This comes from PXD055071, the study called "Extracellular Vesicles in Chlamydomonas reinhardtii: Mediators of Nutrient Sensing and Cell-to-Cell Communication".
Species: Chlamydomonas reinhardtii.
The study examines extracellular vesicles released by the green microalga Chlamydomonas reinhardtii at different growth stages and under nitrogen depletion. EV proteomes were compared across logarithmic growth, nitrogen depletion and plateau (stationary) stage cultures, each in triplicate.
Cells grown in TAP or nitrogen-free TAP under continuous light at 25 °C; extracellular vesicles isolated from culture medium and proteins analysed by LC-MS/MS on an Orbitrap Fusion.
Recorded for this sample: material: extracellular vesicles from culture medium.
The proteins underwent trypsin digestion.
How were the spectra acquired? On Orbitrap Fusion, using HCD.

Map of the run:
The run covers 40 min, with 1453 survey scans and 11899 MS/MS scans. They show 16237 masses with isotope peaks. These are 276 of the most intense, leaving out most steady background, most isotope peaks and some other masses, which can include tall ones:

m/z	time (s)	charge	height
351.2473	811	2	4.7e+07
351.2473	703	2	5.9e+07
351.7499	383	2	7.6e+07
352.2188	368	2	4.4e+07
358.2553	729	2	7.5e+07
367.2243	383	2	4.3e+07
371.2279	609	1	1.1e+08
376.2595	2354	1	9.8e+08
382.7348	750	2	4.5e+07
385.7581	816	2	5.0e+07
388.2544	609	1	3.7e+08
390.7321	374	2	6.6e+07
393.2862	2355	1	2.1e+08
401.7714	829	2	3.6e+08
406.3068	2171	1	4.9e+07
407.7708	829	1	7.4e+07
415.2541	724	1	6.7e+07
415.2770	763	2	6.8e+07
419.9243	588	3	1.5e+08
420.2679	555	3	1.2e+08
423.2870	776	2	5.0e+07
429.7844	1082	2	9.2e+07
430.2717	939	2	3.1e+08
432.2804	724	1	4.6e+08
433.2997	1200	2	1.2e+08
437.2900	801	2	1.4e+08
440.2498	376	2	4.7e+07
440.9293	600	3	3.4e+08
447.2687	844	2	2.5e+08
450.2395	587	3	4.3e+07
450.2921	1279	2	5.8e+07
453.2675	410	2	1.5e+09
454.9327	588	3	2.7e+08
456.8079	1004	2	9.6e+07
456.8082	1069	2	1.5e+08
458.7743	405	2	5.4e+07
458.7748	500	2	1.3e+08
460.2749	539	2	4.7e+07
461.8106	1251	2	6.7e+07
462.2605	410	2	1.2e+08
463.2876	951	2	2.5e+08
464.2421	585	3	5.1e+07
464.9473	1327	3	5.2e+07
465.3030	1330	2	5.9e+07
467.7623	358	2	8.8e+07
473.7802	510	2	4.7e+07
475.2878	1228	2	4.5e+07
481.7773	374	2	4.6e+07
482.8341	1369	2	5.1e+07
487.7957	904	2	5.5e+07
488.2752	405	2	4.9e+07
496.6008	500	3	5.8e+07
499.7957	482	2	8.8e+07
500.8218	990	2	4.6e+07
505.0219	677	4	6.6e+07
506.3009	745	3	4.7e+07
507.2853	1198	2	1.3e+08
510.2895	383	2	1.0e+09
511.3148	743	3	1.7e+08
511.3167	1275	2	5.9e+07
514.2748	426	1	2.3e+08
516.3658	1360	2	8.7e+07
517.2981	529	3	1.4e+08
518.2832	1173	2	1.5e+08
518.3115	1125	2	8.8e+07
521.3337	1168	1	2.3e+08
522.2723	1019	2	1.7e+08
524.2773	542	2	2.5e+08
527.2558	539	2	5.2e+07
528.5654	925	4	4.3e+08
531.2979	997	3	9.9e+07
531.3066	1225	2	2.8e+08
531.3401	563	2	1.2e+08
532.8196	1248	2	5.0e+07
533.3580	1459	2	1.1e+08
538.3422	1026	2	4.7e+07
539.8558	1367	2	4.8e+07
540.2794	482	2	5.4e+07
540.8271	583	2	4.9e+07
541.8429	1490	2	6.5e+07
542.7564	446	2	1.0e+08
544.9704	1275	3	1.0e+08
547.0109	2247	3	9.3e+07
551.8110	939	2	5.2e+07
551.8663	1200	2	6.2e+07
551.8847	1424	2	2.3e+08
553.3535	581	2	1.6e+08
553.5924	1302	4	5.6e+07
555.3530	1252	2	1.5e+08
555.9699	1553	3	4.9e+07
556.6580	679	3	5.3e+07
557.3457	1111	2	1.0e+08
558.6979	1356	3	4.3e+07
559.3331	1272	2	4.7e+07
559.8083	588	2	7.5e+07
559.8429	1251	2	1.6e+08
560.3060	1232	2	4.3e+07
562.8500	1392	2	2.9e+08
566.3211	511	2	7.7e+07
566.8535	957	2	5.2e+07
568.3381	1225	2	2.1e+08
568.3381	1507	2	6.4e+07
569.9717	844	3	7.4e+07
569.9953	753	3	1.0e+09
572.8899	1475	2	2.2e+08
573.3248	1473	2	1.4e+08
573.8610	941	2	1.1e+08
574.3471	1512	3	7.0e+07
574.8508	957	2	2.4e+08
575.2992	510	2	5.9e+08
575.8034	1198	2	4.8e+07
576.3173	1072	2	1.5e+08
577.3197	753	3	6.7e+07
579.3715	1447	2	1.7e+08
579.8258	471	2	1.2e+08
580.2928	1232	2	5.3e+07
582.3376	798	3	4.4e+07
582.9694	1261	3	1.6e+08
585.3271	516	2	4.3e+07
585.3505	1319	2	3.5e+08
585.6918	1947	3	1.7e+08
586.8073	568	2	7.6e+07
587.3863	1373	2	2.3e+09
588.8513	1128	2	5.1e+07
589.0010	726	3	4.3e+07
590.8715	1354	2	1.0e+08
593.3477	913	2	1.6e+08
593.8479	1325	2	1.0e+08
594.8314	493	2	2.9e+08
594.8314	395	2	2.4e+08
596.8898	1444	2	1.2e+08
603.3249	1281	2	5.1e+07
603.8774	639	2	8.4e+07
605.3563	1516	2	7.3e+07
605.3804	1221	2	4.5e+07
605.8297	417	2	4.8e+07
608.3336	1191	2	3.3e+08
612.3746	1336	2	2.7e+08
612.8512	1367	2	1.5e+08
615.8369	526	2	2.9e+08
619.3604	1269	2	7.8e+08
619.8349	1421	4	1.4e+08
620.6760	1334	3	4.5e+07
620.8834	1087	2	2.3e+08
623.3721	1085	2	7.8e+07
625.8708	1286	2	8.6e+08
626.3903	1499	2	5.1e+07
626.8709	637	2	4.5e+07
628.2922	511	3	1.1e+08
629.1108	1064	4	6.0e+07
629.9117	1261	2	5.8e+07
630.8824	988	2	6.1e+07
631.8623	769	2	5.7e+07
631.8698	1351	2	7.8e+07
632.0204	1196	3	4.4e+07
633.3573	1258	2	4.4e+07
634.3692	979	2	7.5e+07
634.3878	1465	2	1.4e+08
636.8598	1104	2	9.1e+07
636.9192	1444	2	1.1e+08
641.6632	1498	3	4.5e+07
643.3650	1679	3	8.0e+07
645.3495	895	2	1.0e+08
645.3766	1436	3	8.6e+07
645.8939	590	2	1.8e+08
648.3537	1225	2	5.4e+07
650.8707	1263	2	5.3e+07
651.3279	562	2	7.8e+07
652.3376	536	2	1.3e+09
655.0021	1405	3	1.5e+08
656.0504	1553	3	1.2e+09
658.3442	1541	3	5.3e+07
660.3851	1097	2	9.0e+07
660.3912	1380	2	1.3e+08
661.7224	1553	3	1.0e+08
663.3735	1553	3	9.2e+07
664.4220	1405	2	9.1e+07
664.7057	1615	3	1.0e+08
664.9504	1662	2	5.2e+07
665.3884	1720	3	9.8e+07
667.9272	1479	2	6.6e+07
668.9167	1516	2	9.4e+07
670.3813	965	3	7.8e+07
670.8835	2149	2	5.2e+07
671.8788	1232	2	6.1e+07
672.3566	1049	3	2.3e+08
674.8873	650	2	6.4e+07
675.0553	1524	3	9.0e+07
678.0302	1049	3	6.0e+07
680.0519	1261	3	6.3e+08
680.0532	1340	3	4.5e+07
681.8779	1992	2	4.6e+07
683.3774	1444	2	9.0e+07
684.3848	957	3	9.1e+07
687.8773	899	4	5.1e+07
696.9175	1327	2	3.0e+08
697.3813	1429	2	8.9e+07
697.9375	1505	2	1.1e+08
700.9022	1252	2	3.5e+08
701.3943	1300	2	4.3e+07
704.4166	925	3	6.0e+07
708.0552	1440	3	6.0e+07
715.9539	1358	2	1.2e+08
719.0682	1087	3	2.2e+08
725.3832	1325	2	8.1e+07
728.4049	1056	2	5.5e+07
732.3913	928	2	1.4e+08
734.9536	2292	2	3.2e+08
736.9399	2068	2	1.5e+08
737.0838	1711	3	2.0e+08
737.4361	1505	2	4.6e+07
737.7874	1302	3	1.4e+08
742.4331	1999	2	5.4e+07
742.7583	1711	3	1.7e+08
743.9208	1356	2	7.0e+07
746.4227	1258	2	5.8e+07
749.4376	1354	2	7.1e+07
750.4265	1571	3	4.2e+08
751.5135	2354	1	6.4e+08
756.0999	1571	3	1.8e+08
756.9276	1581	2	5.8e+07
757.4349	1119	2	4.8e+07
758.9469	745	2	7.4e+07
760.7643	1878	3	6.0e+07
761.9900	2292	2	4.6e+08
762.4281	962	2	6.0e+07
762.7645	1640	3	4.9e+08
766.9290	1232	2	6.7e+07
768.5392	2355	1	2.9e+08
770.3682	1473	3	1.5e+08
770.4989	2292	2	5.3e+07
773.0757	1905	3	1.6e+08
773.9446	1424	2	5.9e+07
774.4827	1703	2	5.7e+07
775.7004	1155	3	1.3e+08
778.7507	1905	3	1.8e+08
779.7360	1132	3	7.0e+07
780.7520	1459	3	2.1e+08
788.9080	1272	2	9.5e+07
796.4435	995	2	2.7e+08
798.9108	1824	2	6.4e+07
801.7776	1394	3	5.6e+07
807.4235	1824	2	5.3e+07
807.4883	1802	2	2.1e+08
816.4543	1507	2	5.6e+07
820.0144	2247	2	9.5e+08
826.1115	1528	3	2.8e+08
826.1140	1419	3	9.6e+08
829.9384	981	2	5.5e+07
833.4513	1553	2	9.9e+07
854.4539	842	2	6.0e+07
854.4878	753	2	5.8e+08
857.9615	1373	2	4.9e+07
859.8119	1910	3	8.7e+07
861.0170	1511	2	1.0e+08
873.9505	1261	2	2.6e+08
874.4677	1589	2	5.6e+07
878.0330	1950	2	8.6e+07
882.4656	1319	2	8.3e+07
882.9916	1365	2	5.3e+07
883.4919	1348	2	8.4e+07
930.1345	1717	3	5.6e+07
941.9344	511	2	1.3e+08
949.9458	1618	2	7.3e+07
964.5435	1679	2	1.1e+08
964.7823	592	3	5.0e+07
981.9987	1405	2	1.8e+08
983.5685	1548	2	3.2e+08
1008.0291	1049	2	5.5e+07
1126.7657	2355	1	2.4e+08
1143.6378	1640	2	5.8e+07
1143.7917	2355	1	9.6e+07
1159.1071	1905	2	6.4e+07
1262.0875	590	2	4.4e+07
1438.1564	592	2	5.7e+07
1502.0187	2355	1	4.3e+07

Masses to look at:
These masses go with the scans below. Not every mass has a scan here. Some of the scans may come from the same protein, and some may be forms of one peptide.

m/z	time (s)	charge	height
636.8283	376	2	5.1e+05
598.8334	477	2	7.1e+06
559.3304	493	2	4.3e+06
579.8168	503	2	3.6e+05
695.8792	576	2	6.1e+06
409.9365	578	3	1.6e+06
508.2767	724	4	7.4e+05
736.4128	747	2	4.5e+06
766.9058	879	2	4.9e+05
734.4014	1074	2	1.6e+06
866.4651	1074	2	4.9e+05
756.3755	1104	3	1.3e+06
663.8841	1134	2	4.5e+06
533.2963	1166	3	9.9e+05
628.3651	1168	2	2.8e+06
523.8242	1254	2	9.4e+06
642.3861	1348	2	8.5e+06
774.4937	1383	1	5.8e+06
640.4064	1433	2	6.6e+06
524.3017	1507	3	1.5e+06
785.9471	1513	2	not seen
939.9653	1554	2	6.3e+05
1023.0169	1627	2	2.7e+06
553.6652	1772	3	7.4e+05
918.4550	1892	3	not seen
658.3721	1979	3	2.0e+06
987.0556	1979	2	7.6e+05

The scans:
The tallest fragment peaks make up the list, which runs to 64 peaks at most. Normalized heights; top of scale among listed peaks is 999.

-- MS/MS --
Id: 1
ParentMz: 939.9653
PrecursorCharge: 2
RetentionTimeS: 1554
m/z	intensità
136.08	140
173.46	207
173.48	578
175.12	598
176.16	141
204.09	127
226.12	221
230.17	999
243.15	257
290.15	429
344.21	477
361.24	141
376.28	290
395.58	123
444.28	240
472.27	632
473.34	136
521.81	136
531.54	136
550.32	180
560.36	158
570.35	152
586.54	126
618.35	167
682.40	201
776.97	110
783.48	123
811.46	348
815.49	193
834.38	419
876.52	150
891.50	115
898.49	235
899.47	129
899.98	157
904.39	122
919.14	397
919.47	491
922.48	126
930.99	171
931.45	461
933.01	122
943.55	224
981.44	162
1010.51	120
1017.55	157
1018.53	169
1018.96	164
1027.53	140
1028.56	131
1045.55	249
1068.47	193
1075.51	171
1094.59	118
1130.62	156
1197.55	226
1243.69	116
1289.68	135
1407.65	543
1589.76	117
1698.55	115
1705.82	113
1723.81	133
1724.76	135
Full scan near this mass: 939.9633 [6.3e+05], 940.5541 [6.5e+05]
ID: (tmt)-NQPLESFPFANDDR, probability 99%
Interpreted peaks: y1 175.12; whole tag 230.17; y2 290.15; b1 344.21; a2 444.28; b2 472.27; b4 682.40; b5 811.46; y7 834.38; b6 898.49; precursor-NH3 2+ 931.45; y8 981.44; a7 1017.55; b7-H2O 1027.53; b7 1045.55; y9 1068.47; b9 1289.68; y12 1407.65; b12 1589.76

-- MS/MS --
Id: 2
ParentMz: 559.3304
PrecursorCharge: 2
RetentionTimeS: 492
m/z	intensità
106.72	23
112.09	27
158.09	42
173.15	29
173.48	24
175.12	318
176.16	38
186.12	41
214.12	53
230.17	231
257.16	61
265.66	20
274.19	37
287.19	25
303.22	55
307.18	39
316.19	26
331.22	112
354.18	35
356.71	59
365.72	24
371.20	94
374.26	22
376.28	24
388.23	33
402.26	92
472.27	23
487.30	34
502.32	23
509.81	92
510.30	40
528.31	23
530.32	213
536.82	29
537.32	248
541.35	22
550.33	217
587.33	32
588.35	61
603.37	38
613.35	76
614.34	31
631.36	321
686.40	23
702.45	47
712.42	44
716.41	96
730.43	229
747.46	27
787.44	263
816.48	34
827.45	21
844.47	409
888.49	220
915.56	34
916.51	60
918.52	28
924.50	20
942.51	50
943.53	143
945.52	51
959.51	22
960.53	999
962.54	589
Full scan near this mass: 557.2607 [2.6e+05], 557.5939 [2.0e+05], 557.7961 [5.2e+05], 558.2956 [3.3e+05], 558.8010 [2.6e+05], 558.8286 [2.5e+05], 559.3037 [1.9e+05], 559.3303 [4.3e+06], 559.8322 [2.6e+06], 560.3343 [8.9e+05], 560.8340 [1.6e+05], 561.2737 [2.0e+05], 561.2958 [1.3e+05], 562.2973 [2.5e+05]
ID: (tmt)-TAQTVNVR, probability 99%
Interpreted peaks: immonium R-NH3 112.09; y1-NH3 158.09; y1 175.12; internal VN-CO 186.12; internal VN 214.12; whole tag 230.17; y2-NH3 257.16; y2 274.19; a1 303.22; b1 331.22; y3-NH3 371.20; a2 374.26; y3 388.23; b2 402.26; y4 487.30; a3 502.32; b3 530.32; precursor-H2O 2+ 550.33; y5 588.35; a4 603.37; b4-H2O 613.35; b4 631.36; b5-H2O 712.42; y6 716.41; b5 730.43; y7 787.44; a6 816.48; b6-NH3 827.45; b6 844.47; b7 943.53

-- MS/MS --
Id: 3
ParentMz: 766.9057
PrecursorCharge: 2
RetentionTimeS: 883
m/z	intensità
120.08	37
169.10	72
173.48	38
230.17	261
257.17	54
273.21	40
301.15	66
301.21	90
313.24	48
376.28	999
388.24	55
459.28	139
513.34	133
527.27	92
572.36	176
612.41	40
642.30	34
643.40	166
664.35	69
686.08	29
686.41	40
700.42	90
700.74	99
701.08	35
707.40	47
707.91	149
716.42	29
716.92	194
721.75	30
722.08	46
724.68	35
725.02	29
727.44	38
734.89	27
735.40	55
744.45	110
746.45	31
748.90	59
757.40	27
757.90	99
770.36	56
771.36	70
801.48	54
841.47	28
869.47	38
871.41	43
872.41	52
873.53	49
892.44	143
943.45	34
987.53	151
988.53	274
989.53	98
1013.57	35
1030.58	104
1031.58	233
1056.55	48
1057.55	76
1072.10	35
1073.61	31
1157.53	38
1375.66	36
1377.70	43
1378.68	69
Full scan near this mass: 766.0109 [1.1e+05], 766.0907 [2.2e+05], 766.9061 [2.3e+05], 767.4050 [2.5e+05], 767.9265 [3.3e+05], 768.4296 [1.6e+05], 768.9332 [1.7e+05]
ID: (tmt)-GYVDYSQDK(tmt), probability 85%
Interpreted peaks: whole tag 230.17; y1 376.28; b4 664.35; precursor-H2O 2+ 757.90; y5 869.47; b8 1157.53

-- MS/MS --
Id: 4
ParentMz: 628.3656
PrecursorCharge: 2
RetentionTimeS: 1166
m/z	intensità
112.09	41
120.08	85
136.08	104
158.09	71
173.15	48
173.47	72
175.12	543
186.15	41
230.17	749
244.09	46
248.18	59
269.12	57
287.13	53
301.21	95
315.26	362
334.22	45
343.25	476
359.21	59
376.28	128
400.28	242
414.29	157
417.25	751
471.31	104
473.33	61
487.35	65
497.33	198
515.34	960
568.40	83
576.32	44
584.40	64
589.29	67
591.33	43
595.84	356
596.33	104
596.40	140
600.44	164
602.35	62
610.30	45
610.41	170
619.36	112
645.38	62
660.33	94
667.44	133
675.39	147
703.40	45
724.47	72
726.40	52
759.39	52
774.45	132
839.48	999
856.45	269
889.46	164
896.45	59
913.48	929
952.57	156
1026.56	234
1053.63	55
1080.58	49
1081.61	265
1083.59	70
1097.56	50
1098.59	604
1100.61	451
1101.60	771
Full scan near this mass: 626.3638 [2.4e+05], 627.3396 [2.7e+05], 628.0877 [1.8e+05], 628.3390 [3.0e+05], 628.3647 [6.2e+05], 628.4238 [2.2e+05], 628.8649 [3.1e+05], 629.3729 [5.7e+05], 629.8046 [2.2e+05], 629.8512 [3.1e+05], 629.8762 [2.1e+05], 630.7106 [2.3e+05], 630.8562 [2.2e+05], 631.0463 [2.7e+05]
ID: (tmt)-IGPVAGDLER, probability 99%
Interpreted peaks: immonium R-NH3 112.09; y1-NH3 158.09; y1 175.12; whole tag 230.17; internal AGD 244.09; y2-NH3 287.13; a1 315.26; b1 343.25; b2 400.28; y3 417.25; b3 497.33; a4 568.40; y5 589.29; b4 596.40; precursor-H2O 2+ 619.36; y6 660.33; b5 667.44; b6 724.47; y7 759.39; b7 839.48; y8 856.45; y9-NH3 896.45; y9 913.48; b8 952.57; b9 1081.61

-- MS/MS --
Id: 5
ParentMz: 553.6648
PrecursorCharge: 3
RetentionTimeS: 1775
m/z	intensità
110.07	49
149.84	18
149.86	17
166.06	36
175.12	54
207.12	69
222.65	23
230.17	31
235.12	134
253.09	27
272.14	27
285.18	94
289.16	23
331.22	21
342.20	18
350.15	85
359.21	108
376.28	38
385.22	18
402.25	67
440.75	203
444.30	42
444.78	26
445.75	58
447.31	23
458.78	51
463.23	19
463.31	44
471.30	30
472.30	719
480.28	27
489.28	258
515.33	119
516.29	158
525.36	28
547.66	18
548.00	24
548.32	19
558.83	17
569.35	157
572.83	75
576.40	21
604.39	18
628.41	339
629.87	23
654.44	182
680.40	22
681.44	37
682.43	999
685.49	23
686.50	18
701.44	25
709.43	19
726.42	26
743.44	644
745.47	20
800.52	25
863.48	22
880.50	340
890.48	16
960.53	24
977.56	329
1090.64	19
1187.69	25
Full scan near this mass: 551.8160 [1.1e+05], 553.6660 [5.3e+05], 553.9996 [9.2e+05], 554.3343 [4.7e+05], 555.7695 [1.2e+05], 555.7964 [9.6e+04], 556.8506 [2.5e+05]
ID: (tmt)-EIPLPHDLLLNR, probability 99%
Interpreted peaks: immonium H 110.07; y1 175.12; internal PH-CO 207.12; whole tag 230.17; internal PH 235.12; internal HD 253.09; y2-NH3 272.14; y2 289.16; a1 331.22; internal DLL 342.20; internal PHD 350.15; b1 359.21; y3-NH3 385.22; y3 402.25; y7 2+ 440.75; a2 444.30; b6 2+ 458.78; internal LPHD 463.23; b2 472.30; y8-H2O 2+ 480.28; y8 2+ 489.28; y4 515.33; b7 2+ 516.29; precursor-H2O 3+ 547.66; precursor-H2O 3+ isotope 548.00; b3 569.35; b8 2+ 572.83; y5 628.41; a4 654.44; b4 682.43; y6-NH3 726.42; y6 743.44; y7-NH3 863.48; y7 880.50; y8-NH3 960.53; y8 977.56; y9 1090.64; y10 1187.69

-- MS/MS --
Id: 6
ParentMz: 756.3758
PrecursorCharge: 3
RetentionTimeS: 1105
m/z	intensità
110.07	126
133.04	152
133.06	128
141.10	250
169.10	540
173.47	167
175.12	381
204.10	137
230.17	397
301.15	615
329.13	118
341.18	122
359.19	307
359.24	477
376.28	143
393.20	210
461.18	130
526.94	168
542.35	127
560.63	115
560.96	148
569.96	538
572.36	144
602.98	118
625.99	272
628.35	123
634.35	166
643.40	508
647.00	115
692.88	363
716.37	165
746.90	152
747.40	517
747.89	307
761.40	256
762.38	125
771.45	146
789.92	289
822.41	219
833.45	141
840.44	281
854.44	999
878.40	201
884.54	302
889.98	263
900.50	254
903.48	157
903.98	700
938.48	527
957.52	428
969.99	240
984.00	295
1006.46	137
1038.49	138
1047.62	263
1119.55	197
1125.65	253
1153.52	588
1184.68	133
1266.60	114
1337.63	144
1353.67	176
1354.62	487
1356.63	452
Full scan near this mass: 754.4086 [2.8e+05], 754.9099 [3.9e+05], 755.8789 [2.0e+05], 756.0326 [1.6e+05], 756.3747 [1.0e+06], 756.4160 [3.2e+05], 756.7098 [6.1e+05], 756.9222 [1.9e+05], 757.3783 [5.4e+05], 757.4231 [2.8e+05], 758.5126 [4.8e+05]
ID: (tmt)-TLQAIQYHAEHGEVC(cam)PAN, probability 99%
Interpreted peaks: immonium H 110.07; immonium C(cam) 133.04; y1 133.06; y2 204.10; whole tag 230.17; y3 301.15; internal C(cam)PA 329.13; y4 461.18; b3 572.36; b9 2+ 628.35; b4 643.40; b10 2+ 692.88; b11 2+ 761.40; b12 2+ 789.92; b13 2+ 854.44; b6 884.54; b14 2+ 903.98; b15 2+ 984.00; b7 1047.62; b8 1184.68

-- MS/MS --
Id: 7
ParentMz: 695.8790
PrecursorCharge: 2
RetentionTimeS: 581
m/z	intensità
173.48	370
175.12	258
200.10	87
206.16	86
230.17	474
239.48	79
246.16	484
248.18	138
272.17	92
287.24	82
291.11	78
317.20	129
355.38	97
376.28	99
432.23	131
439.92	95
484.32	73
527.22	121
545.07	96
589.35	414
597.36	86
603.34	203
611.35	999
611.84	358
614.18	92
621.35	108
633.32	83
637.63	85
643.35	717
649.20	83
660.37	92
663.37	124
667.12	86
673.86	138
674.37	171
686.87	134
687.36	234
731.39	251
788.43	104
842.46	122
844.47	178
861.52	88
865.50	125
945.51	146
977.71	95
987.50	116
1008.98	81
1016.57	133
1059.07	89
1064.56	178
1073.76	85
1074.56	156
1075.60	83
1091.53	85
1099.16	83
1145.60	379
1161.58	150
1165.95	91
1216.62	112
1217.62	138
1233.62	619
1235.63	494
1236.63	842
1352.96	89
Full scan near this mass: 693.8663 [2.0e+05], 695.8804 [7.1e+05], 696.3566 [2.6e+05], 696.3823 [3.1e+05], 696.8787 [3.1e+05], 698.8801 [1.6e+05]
ID: (tmt)-SSAQQITAEAR, probability 99%
Interpreted peaks: y1 175.12; whole tag 230.17; y2 246.16; b1 317.20; b4 603.34; y6-NH3 643.35; y6 660.37; precursor-H2O 2+ 686.87; precursor-NH3 2+ 687.36; b5 731.39; y7 788.43; b6 844.47; b7 945.51; y9 987.50; b8 1016.57; y10 1074.56; b9 1145.60; b10 1216.62; b10 isotope 1217.62

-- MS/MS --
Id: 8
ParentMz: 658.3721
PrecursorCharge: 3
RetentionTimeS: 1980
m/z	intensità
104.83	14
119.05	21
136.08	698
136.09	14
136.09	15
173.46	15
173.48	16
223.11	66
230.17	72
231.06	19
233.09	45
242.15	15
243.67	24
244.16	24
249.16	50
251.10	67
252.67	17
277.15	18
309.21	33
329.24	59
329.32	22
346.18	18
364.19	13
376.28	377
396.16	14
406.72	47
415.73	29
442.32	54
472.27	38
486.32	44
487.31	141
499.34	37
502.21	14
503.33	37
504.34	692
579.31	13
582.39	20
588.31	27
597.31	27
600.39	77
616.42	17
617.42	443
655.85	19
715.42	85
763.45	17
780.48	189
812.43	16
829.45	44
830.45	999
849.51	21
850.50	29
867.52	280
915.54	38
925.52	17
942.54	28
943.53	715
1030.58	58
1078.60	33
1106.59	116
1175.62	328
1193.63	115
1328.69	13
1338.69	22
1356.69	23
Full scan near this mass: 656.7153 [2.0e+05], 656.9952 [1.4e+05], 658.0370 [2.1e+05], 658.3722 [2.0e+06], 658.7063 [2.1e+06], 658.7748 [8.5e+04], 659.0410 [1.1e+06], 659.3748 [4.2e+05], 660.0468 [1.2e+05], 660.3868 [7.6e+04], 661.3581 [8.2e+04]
ID: (tmt)-VLGTDDLYSYLQK(tmt), probability 99%
Interpreted peaks: immonium Y 136.08; internal YS-CO 223.11; whole tag 230.17; internal DD 231.06; internal YS-H2O 233.09; internal LQ 242.15; y2-NH3 2+ 244.16; internal LY-CO 249.16; internal YS 251.10; y2 2+ 252.67; internal LY 277.15; y3 2+ 309.21; b1 329.24; internal LYS-H2O 346.18; internal LYS 364.19; y1 376.28; b2 442.32; y2-H2O 486.32; y2-NH3 487.31; b3 499.34; y2 504.34; b4-H2O 582.39; b4 600.39; y3 617.42; b5 715.42; y4-NH3 763.45; y4 780.48; b6-H2O 812.43; b6 830.45; y5-H2O 849.51; y5 867.52; a7 915.54; b7-H2O 925.52; b7 943.53; y6 1030.58; a8 1078.60; b8 1106.59; b9-H2O 1175.62; b9 1193.63; a10 1328.69; b10-H2O 1338.69; b10 1356.69

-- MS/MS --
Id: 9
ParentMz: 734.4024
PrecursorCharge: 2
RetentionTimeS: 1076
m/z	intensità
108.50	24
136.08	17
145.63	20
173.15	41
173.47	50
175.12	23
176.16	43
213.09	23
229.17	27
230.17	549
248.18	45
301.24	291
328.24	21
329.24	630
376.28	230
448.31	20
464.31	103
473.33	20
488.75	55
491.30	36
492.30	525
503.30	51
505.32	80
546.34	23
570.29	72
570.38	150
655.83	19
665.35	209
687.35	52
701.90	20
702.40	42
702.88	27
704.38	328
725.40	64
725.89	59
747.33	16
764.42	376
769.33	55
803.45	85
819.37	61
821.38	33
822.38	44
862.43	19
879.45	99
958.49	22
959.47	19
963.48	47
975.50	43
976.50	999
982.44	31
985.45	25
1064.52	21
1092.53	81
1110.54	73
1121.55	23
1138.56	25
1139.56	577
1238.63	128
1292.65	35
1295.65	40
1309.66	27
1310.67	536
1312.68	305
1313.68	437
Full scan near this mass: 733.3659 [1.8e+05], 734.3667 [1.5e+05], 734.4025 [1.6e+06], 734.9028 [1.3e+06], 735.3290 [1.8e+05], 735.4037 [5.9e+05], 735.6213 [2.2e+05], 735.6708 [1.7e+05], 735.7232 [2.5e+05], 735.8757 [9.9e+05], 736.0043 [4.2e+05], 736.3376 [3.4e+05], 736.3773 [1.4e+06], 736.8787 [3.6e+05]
ID: (tmt)-VYPDVC(cam)EK(tmt), probability 99%
Interpreted peaks: immonium Y 136.08; internal PD 213.09; whole tag 230.17; a1 301.24; b1 329.24; y1 376.28; a2 464.31; y6 2+ 488.75; b2 492.30; y2 505.32; y7 2+ 570.29; y3 665.35; b4 704.38; precursor-H2O 2+ 725.40; precursor-NH3 2+ 725.89; y4 764.42; b5 803.45; y5 879.45; y6-H2O 958.49; y6-NH3 959.47; b6 963.48; y6 976.50; b7 1092.53; y7-H2O 1121.55; y7 1139.56

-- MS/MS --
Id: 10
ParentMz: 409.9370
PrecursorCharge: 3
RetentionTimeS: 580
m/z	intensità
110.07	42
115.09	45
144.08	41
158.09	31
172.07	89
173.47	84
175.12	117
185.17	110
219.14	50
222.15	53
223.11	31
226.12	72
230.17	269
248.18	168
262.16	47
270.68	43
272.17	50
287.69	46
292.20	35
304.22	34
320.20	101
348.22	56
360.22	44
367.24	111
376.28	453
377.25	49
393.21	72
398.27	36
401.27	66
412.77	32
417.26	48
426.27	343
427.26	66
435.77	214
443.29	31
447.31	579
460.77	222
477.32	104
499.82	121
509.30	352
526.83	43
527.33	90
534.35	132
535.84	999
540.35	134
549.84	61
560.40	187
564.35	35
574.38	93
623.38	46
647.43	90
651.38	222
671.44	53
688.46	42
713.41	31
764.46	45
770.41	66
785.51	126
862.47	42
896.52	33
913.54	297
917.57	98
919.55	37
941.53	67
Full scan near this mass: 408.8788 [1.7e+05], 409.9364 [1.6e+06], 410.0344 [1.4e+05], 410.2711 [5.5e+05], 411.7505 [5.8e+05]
ID: (tmt)-GRPQLAK(tmt), probability 98%
Interpreted peaks: b2 2+ 222.15; whole tag 230.17; b3-NH3 2+ 262.16; b3 2+ 270.68; y1 376.28; b2-NH3 426.27; b2 443.29; y2 447.31; b3 540.35; y3 560.40; b4-NH3 651.38; y4 688.46; b5-NH3 764.46; y5 785.51

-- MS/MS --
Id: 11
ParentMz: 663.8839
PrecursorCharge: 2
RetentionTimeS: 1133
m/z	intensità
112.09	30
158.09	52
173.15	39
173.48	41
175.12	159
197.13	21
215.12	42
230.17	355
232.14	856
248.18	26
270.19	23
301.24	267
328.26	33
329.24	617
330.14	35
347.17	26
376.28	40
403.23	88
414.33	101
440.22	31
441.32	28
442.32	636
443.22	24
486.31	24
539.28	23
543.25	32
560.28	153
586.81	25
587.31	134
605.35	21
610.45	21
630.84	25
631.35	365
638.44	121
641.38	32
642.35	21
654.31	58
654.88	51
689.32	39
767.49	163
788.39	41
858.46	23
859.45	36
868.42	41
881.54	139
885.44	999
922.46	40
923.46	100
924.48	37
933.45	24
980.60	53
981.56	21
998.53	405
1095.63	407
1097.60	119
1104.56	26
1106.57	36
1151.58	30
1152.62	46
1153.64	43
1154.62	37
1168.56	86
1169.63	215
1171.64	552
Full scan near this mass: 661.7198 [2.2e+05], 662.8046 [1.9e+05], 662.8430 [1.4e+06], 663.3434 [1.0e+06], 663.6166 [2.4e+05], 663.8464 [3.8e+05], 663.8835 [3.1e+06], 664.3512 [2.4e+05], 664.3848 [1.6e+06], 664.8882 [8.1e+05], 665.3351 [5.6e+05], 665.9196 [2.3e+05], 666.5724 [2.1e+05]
ID: (tmt)-VIPVENVDGR, probability 99%
Interpreted peaks: immonium R-NH3 112.09; y1-NH3 158.09; y1 175.12; internal PV 197.13; y2-NH3 215.12; whole tag 230.17; y2 232.14; a1 301.24; b1 329.24; y3-NH3 330.14; y3 347.17; a2 414.33; internal PVEN 440.22; b2 442.32; y8 2+ 443.22; internal PVENV 539.28; y5-NH3 543.25; y5 560.28; a4 610.45; b4 638.44; internal PVENVD 654.31; precursor-H2O 2+ 654.88; y6 689.32; b5 767.49; y7 788.39; y8-NH3 868.42; b6 881.54; y8 885.44; b7 980.60; y9 998.53; b8 1095.63

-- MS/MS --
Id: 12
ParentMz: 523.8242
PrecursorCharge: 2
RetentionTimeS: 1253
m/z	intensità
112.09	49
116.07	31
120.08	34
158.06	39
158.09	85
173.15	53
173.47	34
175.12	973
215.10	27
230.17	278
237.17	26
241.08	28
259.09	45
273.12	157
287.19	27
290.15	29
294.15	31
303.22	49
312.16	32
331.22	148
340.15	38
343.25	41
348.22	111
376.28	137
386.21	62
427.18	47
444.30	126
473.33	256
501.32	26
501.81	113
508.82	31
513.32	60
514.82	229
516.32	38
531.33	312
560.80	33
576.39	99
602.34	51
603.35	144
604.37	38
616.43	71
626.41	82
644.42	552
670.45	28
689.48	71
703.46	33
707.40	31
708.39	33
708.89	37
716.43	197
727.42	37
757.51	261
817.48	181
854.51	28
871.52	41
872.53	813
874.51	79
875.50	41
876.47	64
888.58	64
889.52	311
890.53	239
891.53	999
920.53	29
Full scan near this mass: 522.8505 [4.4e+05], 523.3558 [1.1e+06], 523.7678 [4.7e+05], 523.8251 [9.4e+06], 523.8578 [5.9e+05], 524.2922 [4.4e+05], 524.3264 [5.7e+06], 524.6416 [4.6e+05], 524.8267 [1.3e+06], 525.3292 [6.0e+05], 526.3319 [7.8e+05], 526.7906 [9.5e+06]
ID: (tmt)-TISLLDR, probability 99%
Interpreted peaks: immonium R-NH3 112.09; y1-NH3 158.09; y1 175.12; whole tag 230.17; y2-NH3 273.12; y2 290.15; a1 303.22; b1 331.22; y3-NH3 386.21; b2 444.30; b3-H2O 513.32; precursor-H2O 2+ 514.82; y4 516.32; b3 531.33; y5 603.35; a4 616.43; b4-H2O 626.41; b4 644.42; y6 716.43; b5 757.51; b6-H2O 854.51; b6 872.53

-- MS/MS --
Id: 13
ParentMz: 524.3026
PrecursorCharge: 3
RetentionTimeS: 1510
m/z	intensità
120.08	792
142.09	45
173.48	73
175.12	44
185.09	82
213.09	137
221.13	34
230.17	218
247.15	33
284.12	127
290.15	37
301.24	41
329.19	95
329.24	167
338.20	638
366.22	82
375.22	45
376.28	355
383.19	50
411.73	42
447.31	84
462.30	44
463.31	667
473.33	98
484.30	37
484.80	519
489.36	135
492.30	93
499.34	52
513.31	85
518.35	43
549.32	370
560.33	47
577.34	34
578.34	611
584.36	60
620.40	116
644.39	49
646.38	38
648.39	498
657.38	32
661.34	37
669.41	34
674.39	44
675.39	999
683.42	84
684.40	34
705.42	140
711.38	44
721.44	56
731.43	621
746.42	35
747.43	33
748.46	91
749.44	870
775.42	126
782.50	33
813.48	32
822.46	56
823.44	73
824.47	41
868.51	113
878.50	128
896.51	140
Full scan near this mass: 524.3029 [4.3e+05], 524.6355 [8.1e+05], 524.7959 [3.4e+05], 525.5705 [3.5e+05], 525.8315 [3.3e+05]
ID: (tmt)-VYGVTFPDSK(tmt), probability 99%
Interpreted peaks: immonium F 120.08; internal PD-CO 185.09; internal PD 213.09; whole tag 230.17; a1 301.24; y4-H2O 2+ 329.19; b1 329.24; y4 2+ 338.20; y1 376.28; y5 2+ 411.73; y2 463.31; b2 492.30; b3 549.32; y3-H2O 560.33; y3 578.34; a4 620.40; b4 648.39; y4-H2O 657.38; y4 675.39; b5-H2O 731.43; b5 749.44; y5 822.46; a6 868.51; b6-H2O 878.50; b6 896.51

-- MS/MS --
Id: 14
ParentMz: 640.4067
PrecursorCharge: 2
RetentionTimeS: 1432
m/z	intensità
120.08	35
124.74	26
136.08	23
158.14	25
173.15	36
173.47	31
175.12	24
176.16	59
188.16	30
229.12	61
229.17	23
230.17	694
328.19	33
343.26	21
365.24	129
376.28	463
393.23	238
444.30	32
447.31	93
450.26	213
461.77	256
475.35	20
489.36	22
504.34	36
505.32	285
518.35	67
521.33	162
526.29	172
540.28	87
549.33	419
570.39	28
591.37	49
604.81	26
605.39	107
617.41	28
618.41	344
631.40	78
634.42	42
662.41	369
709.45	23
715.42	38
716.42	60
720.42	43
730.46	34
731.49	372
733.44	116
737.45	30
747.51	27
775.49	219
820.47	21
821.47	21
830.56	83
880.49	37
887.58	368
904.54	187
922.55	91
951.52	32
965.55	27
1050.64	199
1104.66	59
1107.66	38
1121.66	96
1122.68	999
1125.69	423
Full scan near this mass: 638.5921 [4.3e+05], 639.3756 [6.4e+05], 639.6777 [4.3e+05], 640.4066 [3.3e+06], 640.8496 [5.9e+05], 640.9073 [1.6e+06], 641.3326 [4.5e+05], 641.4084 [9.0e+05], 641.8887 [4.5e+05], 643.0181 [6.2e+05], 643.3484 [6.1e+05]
ID: (tmt)-YGVLIEK(tmt), probability 99%
Interpreted peaks: immonium Y 136.08; whole tag 230.17; a1 365.24; y1 376.28; b1 393.23; b2 450.26; y2 505.32; a3 521.33; b3 549.33; y3 618.41; precursor-H2O 2+ 631.40; a4 634.42; b4 662.41; y4 731.49; b5 775.49; y5 830.56; y6 887.58; b6 904.54

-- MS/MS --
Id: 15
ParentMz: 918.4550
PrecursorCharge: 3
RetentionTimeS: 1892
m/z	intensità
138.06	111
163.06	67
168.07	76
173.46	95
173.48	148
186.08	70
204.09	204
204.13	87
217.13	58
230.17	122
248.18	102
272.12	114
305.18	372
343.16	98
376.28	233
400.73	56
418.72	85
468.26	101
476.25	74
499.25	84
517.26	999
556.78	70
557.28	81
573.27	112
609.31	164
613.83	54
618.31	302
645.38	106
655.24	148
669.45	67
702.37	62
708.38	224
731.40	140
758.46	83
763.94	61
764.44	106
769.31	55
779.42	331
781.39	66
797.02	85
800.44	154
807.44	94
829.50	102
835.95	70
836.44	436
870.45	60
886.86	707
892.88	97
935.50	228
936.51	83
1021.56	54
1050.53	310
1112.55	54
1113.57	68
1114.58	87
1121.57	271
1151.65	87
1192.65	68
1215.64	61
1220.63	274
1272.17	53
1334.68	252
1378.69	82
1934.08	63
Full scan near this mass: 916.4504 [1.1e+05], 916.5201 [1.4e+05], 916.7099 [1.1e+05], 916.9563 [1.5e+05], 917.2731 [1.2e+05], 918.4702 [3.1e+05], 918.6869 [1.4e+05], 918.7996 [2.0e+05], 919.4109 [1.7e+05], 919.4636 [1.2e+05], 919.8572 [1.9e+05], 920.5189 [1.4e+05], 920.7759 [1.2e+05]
ID: no reliable match

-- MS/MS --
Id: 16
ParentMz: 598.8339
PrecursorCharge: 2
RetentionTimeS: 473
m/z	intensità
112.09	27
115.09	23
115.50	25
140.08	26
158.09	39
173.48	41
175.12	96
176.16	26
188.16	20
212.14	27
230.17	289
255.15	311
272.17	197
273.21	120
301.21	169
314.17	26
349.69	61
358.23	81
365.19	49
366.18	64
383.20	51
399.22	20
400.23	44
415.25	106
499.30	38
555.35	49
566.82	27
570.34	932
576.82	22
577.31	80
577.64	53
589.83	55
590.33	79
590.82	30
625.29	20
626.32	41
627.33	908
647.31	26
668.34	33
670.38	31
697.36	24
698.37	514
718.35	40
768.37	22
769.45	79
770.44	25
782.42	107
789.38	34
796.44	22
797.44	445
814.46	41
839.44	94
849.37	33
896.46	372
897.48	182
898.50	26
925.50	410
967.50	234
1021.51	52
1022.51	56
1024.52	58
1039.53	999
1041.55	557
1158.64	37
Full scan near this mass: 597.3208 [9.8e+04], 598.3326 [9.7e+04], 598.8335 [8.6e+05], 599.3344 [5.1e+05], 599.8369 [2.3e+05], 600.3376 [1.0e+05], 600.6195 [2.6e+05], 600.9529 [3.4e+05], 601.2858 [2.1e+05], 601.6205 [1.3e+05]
ID: (tmt)-AGGPDAVQPR, probability 99%
Interpreted peaks: immonium R-NH3 112.09; y1-NH3 158.09; y1 175.12; whole tag 230.17; y2-NH3 255.15; y2 272.17; a1 273.21; b1 301.21; b2 358.23; y3-NH3 383.20; y3 400.23; b3 415.25; y4 499.30; y5 570.34; precursor-H2O 2+ 589.83; precursor-NH3 2+ 590.33; b5 627.33; y6-NH3 668.34; b6 698.37; a7 769.45; y7 782.42; b7 797.44; y8 839.44; y9 896.46; b8 925.50

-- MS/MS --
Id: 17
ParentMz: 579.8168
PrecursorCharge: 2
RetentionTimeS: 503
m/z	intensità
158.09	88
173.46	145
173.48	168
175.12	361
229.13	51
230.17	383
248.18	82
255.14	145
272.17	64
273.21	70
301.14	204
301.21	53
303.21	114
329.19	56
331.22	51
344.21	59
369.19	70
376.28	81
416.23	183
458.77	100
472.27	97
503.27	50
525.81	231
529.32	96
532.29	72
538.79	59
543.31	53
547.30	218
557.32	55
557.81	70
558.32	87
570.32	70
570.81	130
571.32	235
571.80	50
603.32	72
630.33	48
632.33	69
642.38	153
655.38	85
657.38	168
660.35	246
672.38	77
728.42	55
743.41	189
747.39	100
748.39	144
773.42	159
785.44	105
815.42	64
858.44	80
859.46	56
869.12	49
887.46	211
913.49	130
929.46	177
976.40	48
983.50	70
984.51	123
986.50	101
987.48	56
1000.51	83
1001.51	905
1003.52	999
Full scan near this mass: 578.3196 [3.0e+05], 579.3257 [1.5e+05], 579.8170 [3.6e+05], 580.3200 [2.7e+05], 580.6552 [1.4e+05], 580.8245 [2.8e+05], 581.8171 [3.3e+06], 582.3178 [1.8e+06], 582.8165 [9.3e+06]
ID: (tmt)-NQVAMNPR, probability 95%
Interpreted peaks: y1-NH3 158.09; y1 175.12; whole tag 230.17; y2-NH3 255.14; y2 272.17; b1 344.21; y3-NH3 369.19; b2 472.27; precursor-H2O 2+ 570.81; b4 642.38; b5 773.42; y7 815.42; b6 887.46; b7 984.51

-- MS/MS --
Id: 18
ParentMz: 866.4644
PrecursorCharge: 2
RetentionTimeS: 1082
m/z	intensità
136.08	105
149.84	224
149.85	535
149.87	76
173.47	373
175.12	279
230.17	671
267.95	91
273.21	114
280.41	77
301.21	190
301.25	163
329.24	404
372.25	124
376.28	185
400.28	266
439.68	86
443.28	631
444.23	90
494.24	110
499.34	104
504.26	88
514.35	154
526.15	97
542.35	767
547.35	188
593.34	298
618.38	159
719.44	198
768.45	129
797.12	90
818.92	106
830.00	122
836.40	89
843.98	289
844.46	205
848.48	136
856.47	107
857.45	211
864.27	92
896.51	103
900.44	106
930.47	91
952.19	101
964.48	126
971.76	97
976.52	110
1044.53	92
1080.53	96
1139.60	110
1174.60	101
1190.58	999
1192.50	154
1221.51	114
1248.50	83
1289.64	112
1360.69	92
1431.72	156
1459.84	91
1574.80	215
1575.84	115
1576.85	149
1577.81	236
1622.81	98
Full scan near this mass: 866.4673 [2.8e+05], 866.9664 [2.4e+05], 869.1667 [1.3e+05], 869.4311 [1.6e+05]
ID: (tmt)-AAAVPEQQDAFISR, probability 99%
Interpreted peaks: y1 175.12; whole tag 230.17; a1 273.21; b1 301.21; b2 372.25; b3 443.28; a4 514.35; b4 542.35; y5 593.34; b6 768.45; b7 896.51; y8 964.48; b9 1139.60; y10 1190.58; y12 1360.69; y13 1431.72

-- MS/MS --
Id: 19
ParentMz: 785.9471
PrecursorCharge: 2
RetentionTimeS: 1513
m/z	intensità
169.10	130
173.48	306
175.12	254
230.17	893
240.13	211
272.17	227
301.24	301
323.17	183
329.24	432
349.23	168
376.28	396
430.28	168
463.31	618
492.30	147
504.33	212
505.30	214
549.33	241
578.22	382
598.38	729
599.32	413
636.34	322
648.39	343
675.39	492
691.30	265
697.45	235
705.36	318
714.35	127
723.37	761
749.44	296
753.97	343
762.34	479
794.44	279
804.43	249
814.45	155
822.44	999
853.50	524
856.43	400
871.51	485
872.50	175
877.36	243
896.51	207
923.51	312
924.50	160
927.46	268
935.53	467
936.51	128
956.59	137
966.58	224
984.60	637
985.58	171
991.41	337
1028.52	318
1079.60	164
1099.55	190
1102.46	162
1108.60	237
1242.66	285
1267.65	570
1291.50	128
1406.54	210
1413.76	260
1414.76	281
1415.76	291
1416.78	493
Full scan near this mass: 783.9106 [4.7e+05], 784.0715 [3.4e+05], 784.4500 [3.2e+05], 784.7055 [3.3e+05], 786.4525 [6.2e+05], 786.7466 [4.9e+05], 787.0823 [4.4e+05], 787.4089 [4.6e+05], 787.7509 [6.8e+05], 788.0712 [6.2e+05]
The same neutral mass as scan 13, at another charge and at about the same time. Recurring here: scan 13's b2, b3, b4, b5, b6, y1, y2 and y4.
ID: (tmt)-VYGVTFPDSK(tmt), probability 99%
Interpreted peaks: whole tag 230.17; a1 301.24; b1 329.24; y1 376.28; y2 463.31; b2 492.30; b3 549.33; b4 648.39; y4 675.39; b5 749.44; y5-H2O 804.43; b6 896.51; y6 923.51; y8 1079.60; b8 1108.60; y9 1242.66

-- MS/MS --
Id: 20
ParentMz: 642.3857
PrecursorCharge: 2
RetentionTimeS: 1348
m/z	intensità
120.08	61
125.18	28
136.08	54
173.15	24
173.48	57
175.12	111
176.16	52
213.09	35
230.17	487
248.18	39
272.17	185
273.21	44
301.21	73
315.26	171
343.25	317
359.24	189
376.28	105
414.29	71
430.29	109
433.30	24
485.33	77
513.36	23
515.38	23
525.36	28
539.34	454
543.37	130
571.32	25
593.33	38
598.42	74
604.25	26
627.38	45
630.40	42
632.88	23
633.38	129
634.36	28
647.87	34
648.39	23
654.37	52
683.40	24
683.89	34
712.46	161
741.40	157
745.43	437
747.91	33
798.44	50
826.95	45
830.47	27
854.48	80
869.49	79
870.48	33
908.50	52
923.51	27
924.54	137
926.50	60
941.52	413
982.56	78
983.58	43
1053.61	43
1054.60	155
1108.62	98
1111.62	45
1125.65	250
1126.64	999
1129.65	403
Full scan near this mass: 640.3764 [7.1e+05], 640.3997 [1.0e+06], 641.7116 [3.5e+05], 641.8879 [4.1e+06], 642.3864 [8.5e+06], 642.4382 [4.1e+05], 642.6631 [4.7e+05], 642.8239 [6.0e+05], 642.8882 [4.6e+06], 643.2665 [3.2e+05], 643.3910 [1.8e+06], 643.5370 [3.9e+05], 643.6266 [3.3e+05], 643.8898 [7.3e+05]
ID: (tmt)-ISLSDYK(tmt), probability 99%
Interpreted peaks: immonium Y 136.08; whole tag 230.17; a1 315.26; b1 343.25; y1 376.28; b2 430.29; a3 515.38; b3-H2O 525.36; y2 539.34; b3 543.37; b4 630.40; precursor-H2O 2+ 633.38; y3 654.37; y4 741.40; b5 745.43; y5 854.48; b6 908.50; y6-H2O 923.51; y6 941.52

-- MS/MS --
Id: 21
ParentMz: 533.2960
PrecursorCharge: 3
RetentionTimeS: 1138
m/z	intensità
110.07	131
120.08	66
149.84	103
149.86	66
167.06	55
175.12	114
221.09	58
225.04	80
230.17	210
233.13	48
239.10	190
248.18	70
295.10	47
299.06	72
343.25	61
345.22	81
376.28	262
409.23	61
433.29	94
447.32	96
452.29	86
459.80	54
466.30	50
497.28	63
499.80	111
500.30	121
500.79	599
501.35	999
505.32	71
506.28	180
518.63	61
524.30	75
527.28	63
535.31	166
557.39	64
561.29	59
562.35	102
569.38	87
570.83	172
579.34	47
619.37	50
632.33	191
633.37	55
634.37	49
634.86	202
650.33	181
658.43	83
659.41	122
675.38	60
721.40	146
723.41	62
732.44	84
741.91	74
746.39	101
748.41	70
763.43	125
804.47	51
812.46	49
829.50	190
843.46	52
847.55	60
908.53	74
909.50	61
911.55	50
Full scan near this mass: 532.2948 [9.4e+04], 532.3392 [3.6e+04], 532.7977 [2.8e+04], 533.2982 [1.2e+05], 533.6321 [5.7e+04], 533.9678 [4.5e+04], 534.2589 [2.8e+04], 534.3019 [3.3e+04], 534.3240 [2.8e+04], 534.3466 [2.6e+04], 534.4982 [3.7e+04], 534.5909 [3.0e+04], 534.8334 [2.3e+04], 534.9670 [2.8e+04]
ID: (tmt)-EAMAHPYLAPIR, probability 90%
Interpreted peaks: immonium H 110.07; y1 175.12; whole tag 230.17; b3 561.29; y5 569.38; b4 632.33; y6 732.44; y7 829.50

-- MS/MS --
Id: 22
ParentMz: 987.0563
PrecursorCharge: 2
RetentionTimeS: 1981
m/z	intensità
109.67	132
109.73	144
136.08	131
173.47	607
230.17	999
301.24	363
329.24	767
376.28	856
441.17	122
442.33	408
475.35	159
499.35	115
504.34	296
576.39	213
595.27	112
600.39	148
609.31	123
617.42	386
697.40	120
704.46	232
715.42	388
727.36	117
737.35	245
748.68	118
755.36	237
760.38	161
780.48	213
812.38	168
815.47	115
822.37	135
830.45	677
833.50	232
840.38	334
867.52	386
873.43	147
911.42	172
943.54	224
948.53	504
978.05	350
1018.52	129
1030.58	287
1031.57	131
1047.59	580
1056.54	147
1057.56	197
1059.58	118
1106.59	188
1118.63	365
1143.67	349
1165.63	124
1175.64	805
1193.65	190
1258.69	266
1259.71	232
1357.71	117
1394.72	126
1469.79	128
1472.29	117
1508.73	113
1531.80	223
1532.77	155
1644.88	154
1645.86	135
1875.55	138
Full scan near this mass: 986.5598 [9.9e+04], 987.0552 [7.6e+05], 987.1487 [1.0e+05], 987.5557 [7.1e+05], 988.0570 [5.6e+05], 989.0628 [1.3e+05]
Same neutral mass as scan 8, in a different charge state and at about the same time. Recurring here: that scan's b8, b9, y1, y2, y3, y4, y5 and y6.
ID: (tmt)-VLGTDDLYSYLQK(tmt), probability 99%
Interpreted peaks: immonium Y 136.08; whole tag 230.17; a1 301.24; b1 329.24; y1 376.28; b2 442.33; b3 499.35; y2 504.34; b4 600.39; y3 617.42; b5 715.42; y4 780.48; b6 830.45; y5 867.52; b7 943.54; precursor-H2O 2+ 978.05; y6 1030.58; b8 1106.59; y7 1143.67; b9-H2O 1175.64; b9 1193.65; y8 1258.69; b11 1469.79; y11 1531.80; y12 1644.88

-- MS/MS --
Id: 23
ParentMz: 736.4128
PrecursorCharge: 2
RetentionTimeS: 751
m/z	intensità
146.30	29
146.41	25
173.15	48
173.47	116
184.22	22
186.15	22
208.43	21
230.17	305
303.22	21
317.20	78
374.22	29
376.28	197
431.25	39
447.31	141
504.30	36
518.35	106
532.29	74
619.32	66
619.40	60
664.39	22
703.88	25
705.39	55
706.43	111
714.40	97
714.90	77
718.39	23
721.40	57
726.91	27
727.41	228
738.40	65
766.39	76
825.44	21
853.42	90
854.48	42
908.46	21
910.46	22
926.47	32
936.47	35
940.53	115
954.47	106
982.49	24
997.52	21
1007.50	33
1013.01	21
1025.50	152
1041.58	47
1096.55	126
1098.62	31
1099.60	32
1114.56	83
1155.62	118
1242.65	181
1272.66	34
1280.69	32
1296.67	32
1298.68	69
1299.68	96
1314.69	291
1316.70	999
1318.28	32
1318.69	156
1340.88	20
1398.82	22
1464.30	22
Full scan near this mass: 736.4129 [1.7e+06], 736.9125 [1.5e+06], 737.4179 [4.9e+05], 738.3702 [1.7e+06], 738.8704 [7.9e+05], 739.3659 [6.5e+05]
ID: (tmt)-SGGTSFSTAAK(tmt), probability 99%
Interpreted peaks: whole tag 230.17; b1 317.20; b2 374.22; y1 376.28; b3 431.25; y2 447.31; a4 504.30; y3 518.35; b4 532.29; b5 619.32; y4 619.40; y5 706.43; precursor-H2O 2+ 727.41; a6 738.40; b6 766.39; a7 825.44; b7 853.42; a8 926.47; b8-H2O 936.47; y7 940.53; b8 954.47; a9 997.52; b9-H2O 1007.50; b9 1025.50; y8 1041.58; b10 1096.55; y9 1098.62; y10 1155.62

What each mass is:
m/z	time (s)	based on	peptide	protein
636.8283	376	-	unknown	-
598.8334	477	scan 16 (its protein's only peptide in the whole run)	(tmt)-AGGPDAVQPR	Coatomer subunit gamma (A0A2K3DRN1) (rests on one peptide)
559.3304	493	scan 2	(tmt)-TAQTVNVR	threonine--tRNA ligase (A0A2K3DNH7)
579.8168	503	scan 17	(tmt)-NQVAMNPR	HSP70
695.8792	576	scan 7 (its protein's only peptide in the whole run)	(tmt)-SSAQQITAEAR	Uncharacterized protein (A8ISV8) (rests on one peptide)
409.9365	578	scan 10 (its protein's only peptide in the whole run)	(tmt)-GRPQLAK(tmt)	Histone deacetylase interacting domain-containing protein (A0A2K3DXQ9) (rests on one peptide)
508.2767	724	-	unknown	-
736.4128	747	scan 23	(tmt)-SGGTSFSTAAK(tmt)	Protein-tyrosine sulfotransferase (A0A2K3DDK1)
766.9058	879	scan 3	(tmt)-GYVDYSQDK(tmt)	EF-hand domain-containing protein (A8I1S7)
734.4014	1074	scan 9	(tmt)-VYPDVC(cam)EK(tmt)	non-specific serine/threonine protein kinase (A0A2K3CXV1)
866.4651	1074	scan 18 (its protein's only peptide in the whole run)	(tmt)-AAAVPEQQDAFISR	BOP5 (rests on one peptide)
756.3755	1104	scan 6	(tmt)-TLQAIQYHAEHGEVC(cam)PAN	thioredoxin-dependent peroxiredoxin (A0A2K3CRX7)
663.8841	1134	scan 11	(tmt)-VIPVENVDGR	Peptidase M14 domain-containing protein (A8JB30)
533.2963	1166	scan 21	(tmt)-EAMAHPYLAPIR	non-specific serine/threonine protein kinase (A0A2K3CXV1)
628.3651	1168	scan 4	(tmt)-IGPVAGDLER	EF-hand domain-containing protein (A8I1S7)
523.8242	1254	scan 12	(tmt)-TISLLDR	Protein-tyrosine sulfotransferase (A0A2K3DDK1)
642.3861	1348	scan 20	(tmt)-ISLSDYK(tmt)	thioredoxin-dependent peroxiredoxin (A0A2K3CRX7)
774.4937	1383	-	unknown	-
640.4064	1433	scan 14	(tmt)-YGVLIEK(tmt)	thioredoxin-dependent peroxiredoxin (A0A2K3CRX7)
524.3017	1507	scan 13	(tmt)-VYGVTFPDSK(tmt)	threonine--tRNA ligase (A0A2K3DNH7)
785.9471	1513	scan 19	(tmt)-VYGVTFPDSK(tmt)	threonine--tRNA ligase (A0A2K3DNH7)
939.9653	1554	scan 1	(tmt)-NQPLESFPFANDDR	Peptidase M14 domain-containing protein (A8JB30)
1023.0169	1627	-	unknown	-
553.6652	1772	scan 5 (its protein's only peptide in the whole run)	(tmt)-EIPLPHDLLLNR	psaA (rests on one peptide)
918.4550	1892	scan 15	unknown	-
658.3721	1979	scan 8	(tmt)-VLGTDDLYSYLQK(tmt)	non-specific serine/threonine protein kinase (A0A2K3CXV1)
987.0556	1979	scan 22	(tmt)-VLGTDDLYSYLQK(tmt)	non-specific serine/threonine protein kinase (A0A2K3CXV1)

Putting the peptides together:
- Scans 1 and 11: 2 peptides of Peptidase M14 domain-containing protein (CHLRE_16g668950v5, A8JB30). These scans cover residues 160-169 and 328-341 of its 841 residues.
- Scans 2, 13 and 19: 2 peptides of threonine--tRNA ligase (CHLRE_06g273300v5, A0A2K3DNH7). These scans cover residues 260-269 and 643-650 of its 700 residues.
- Scans 3 and 4: 2 peptides of EF-hand domain-containing protein (CHLRE_10g466650v5, A8I1S7). These scans cover residues 258-266 and 283-292 of its 352 residues.
- Scans 6, 14 and 20: 3 peptides of thioredoxin-dependent peroxiredoxin (CHLRE_17g743897v5, A0A2K3CRX7). These scans cover residues 99-105, 186-192 and 229-246 of its 387 residues.
- Scans 8, 9, 21 and 22: 3 peptides of non-specific serine/threonine protein kinase (CHLRE_14g619166v5, A0A2K3CXV1). These scans cover residues 21-28, 221-233 and 290-301 of its 322 residues.
- Scans 12 and 23: 2 peptides of Protein-tyrosine sulfotransferase (CHLRE_09g390350v5, A0A2K3DDK1). These scans cover residues 169-179 and 444-450 of its 676 residues.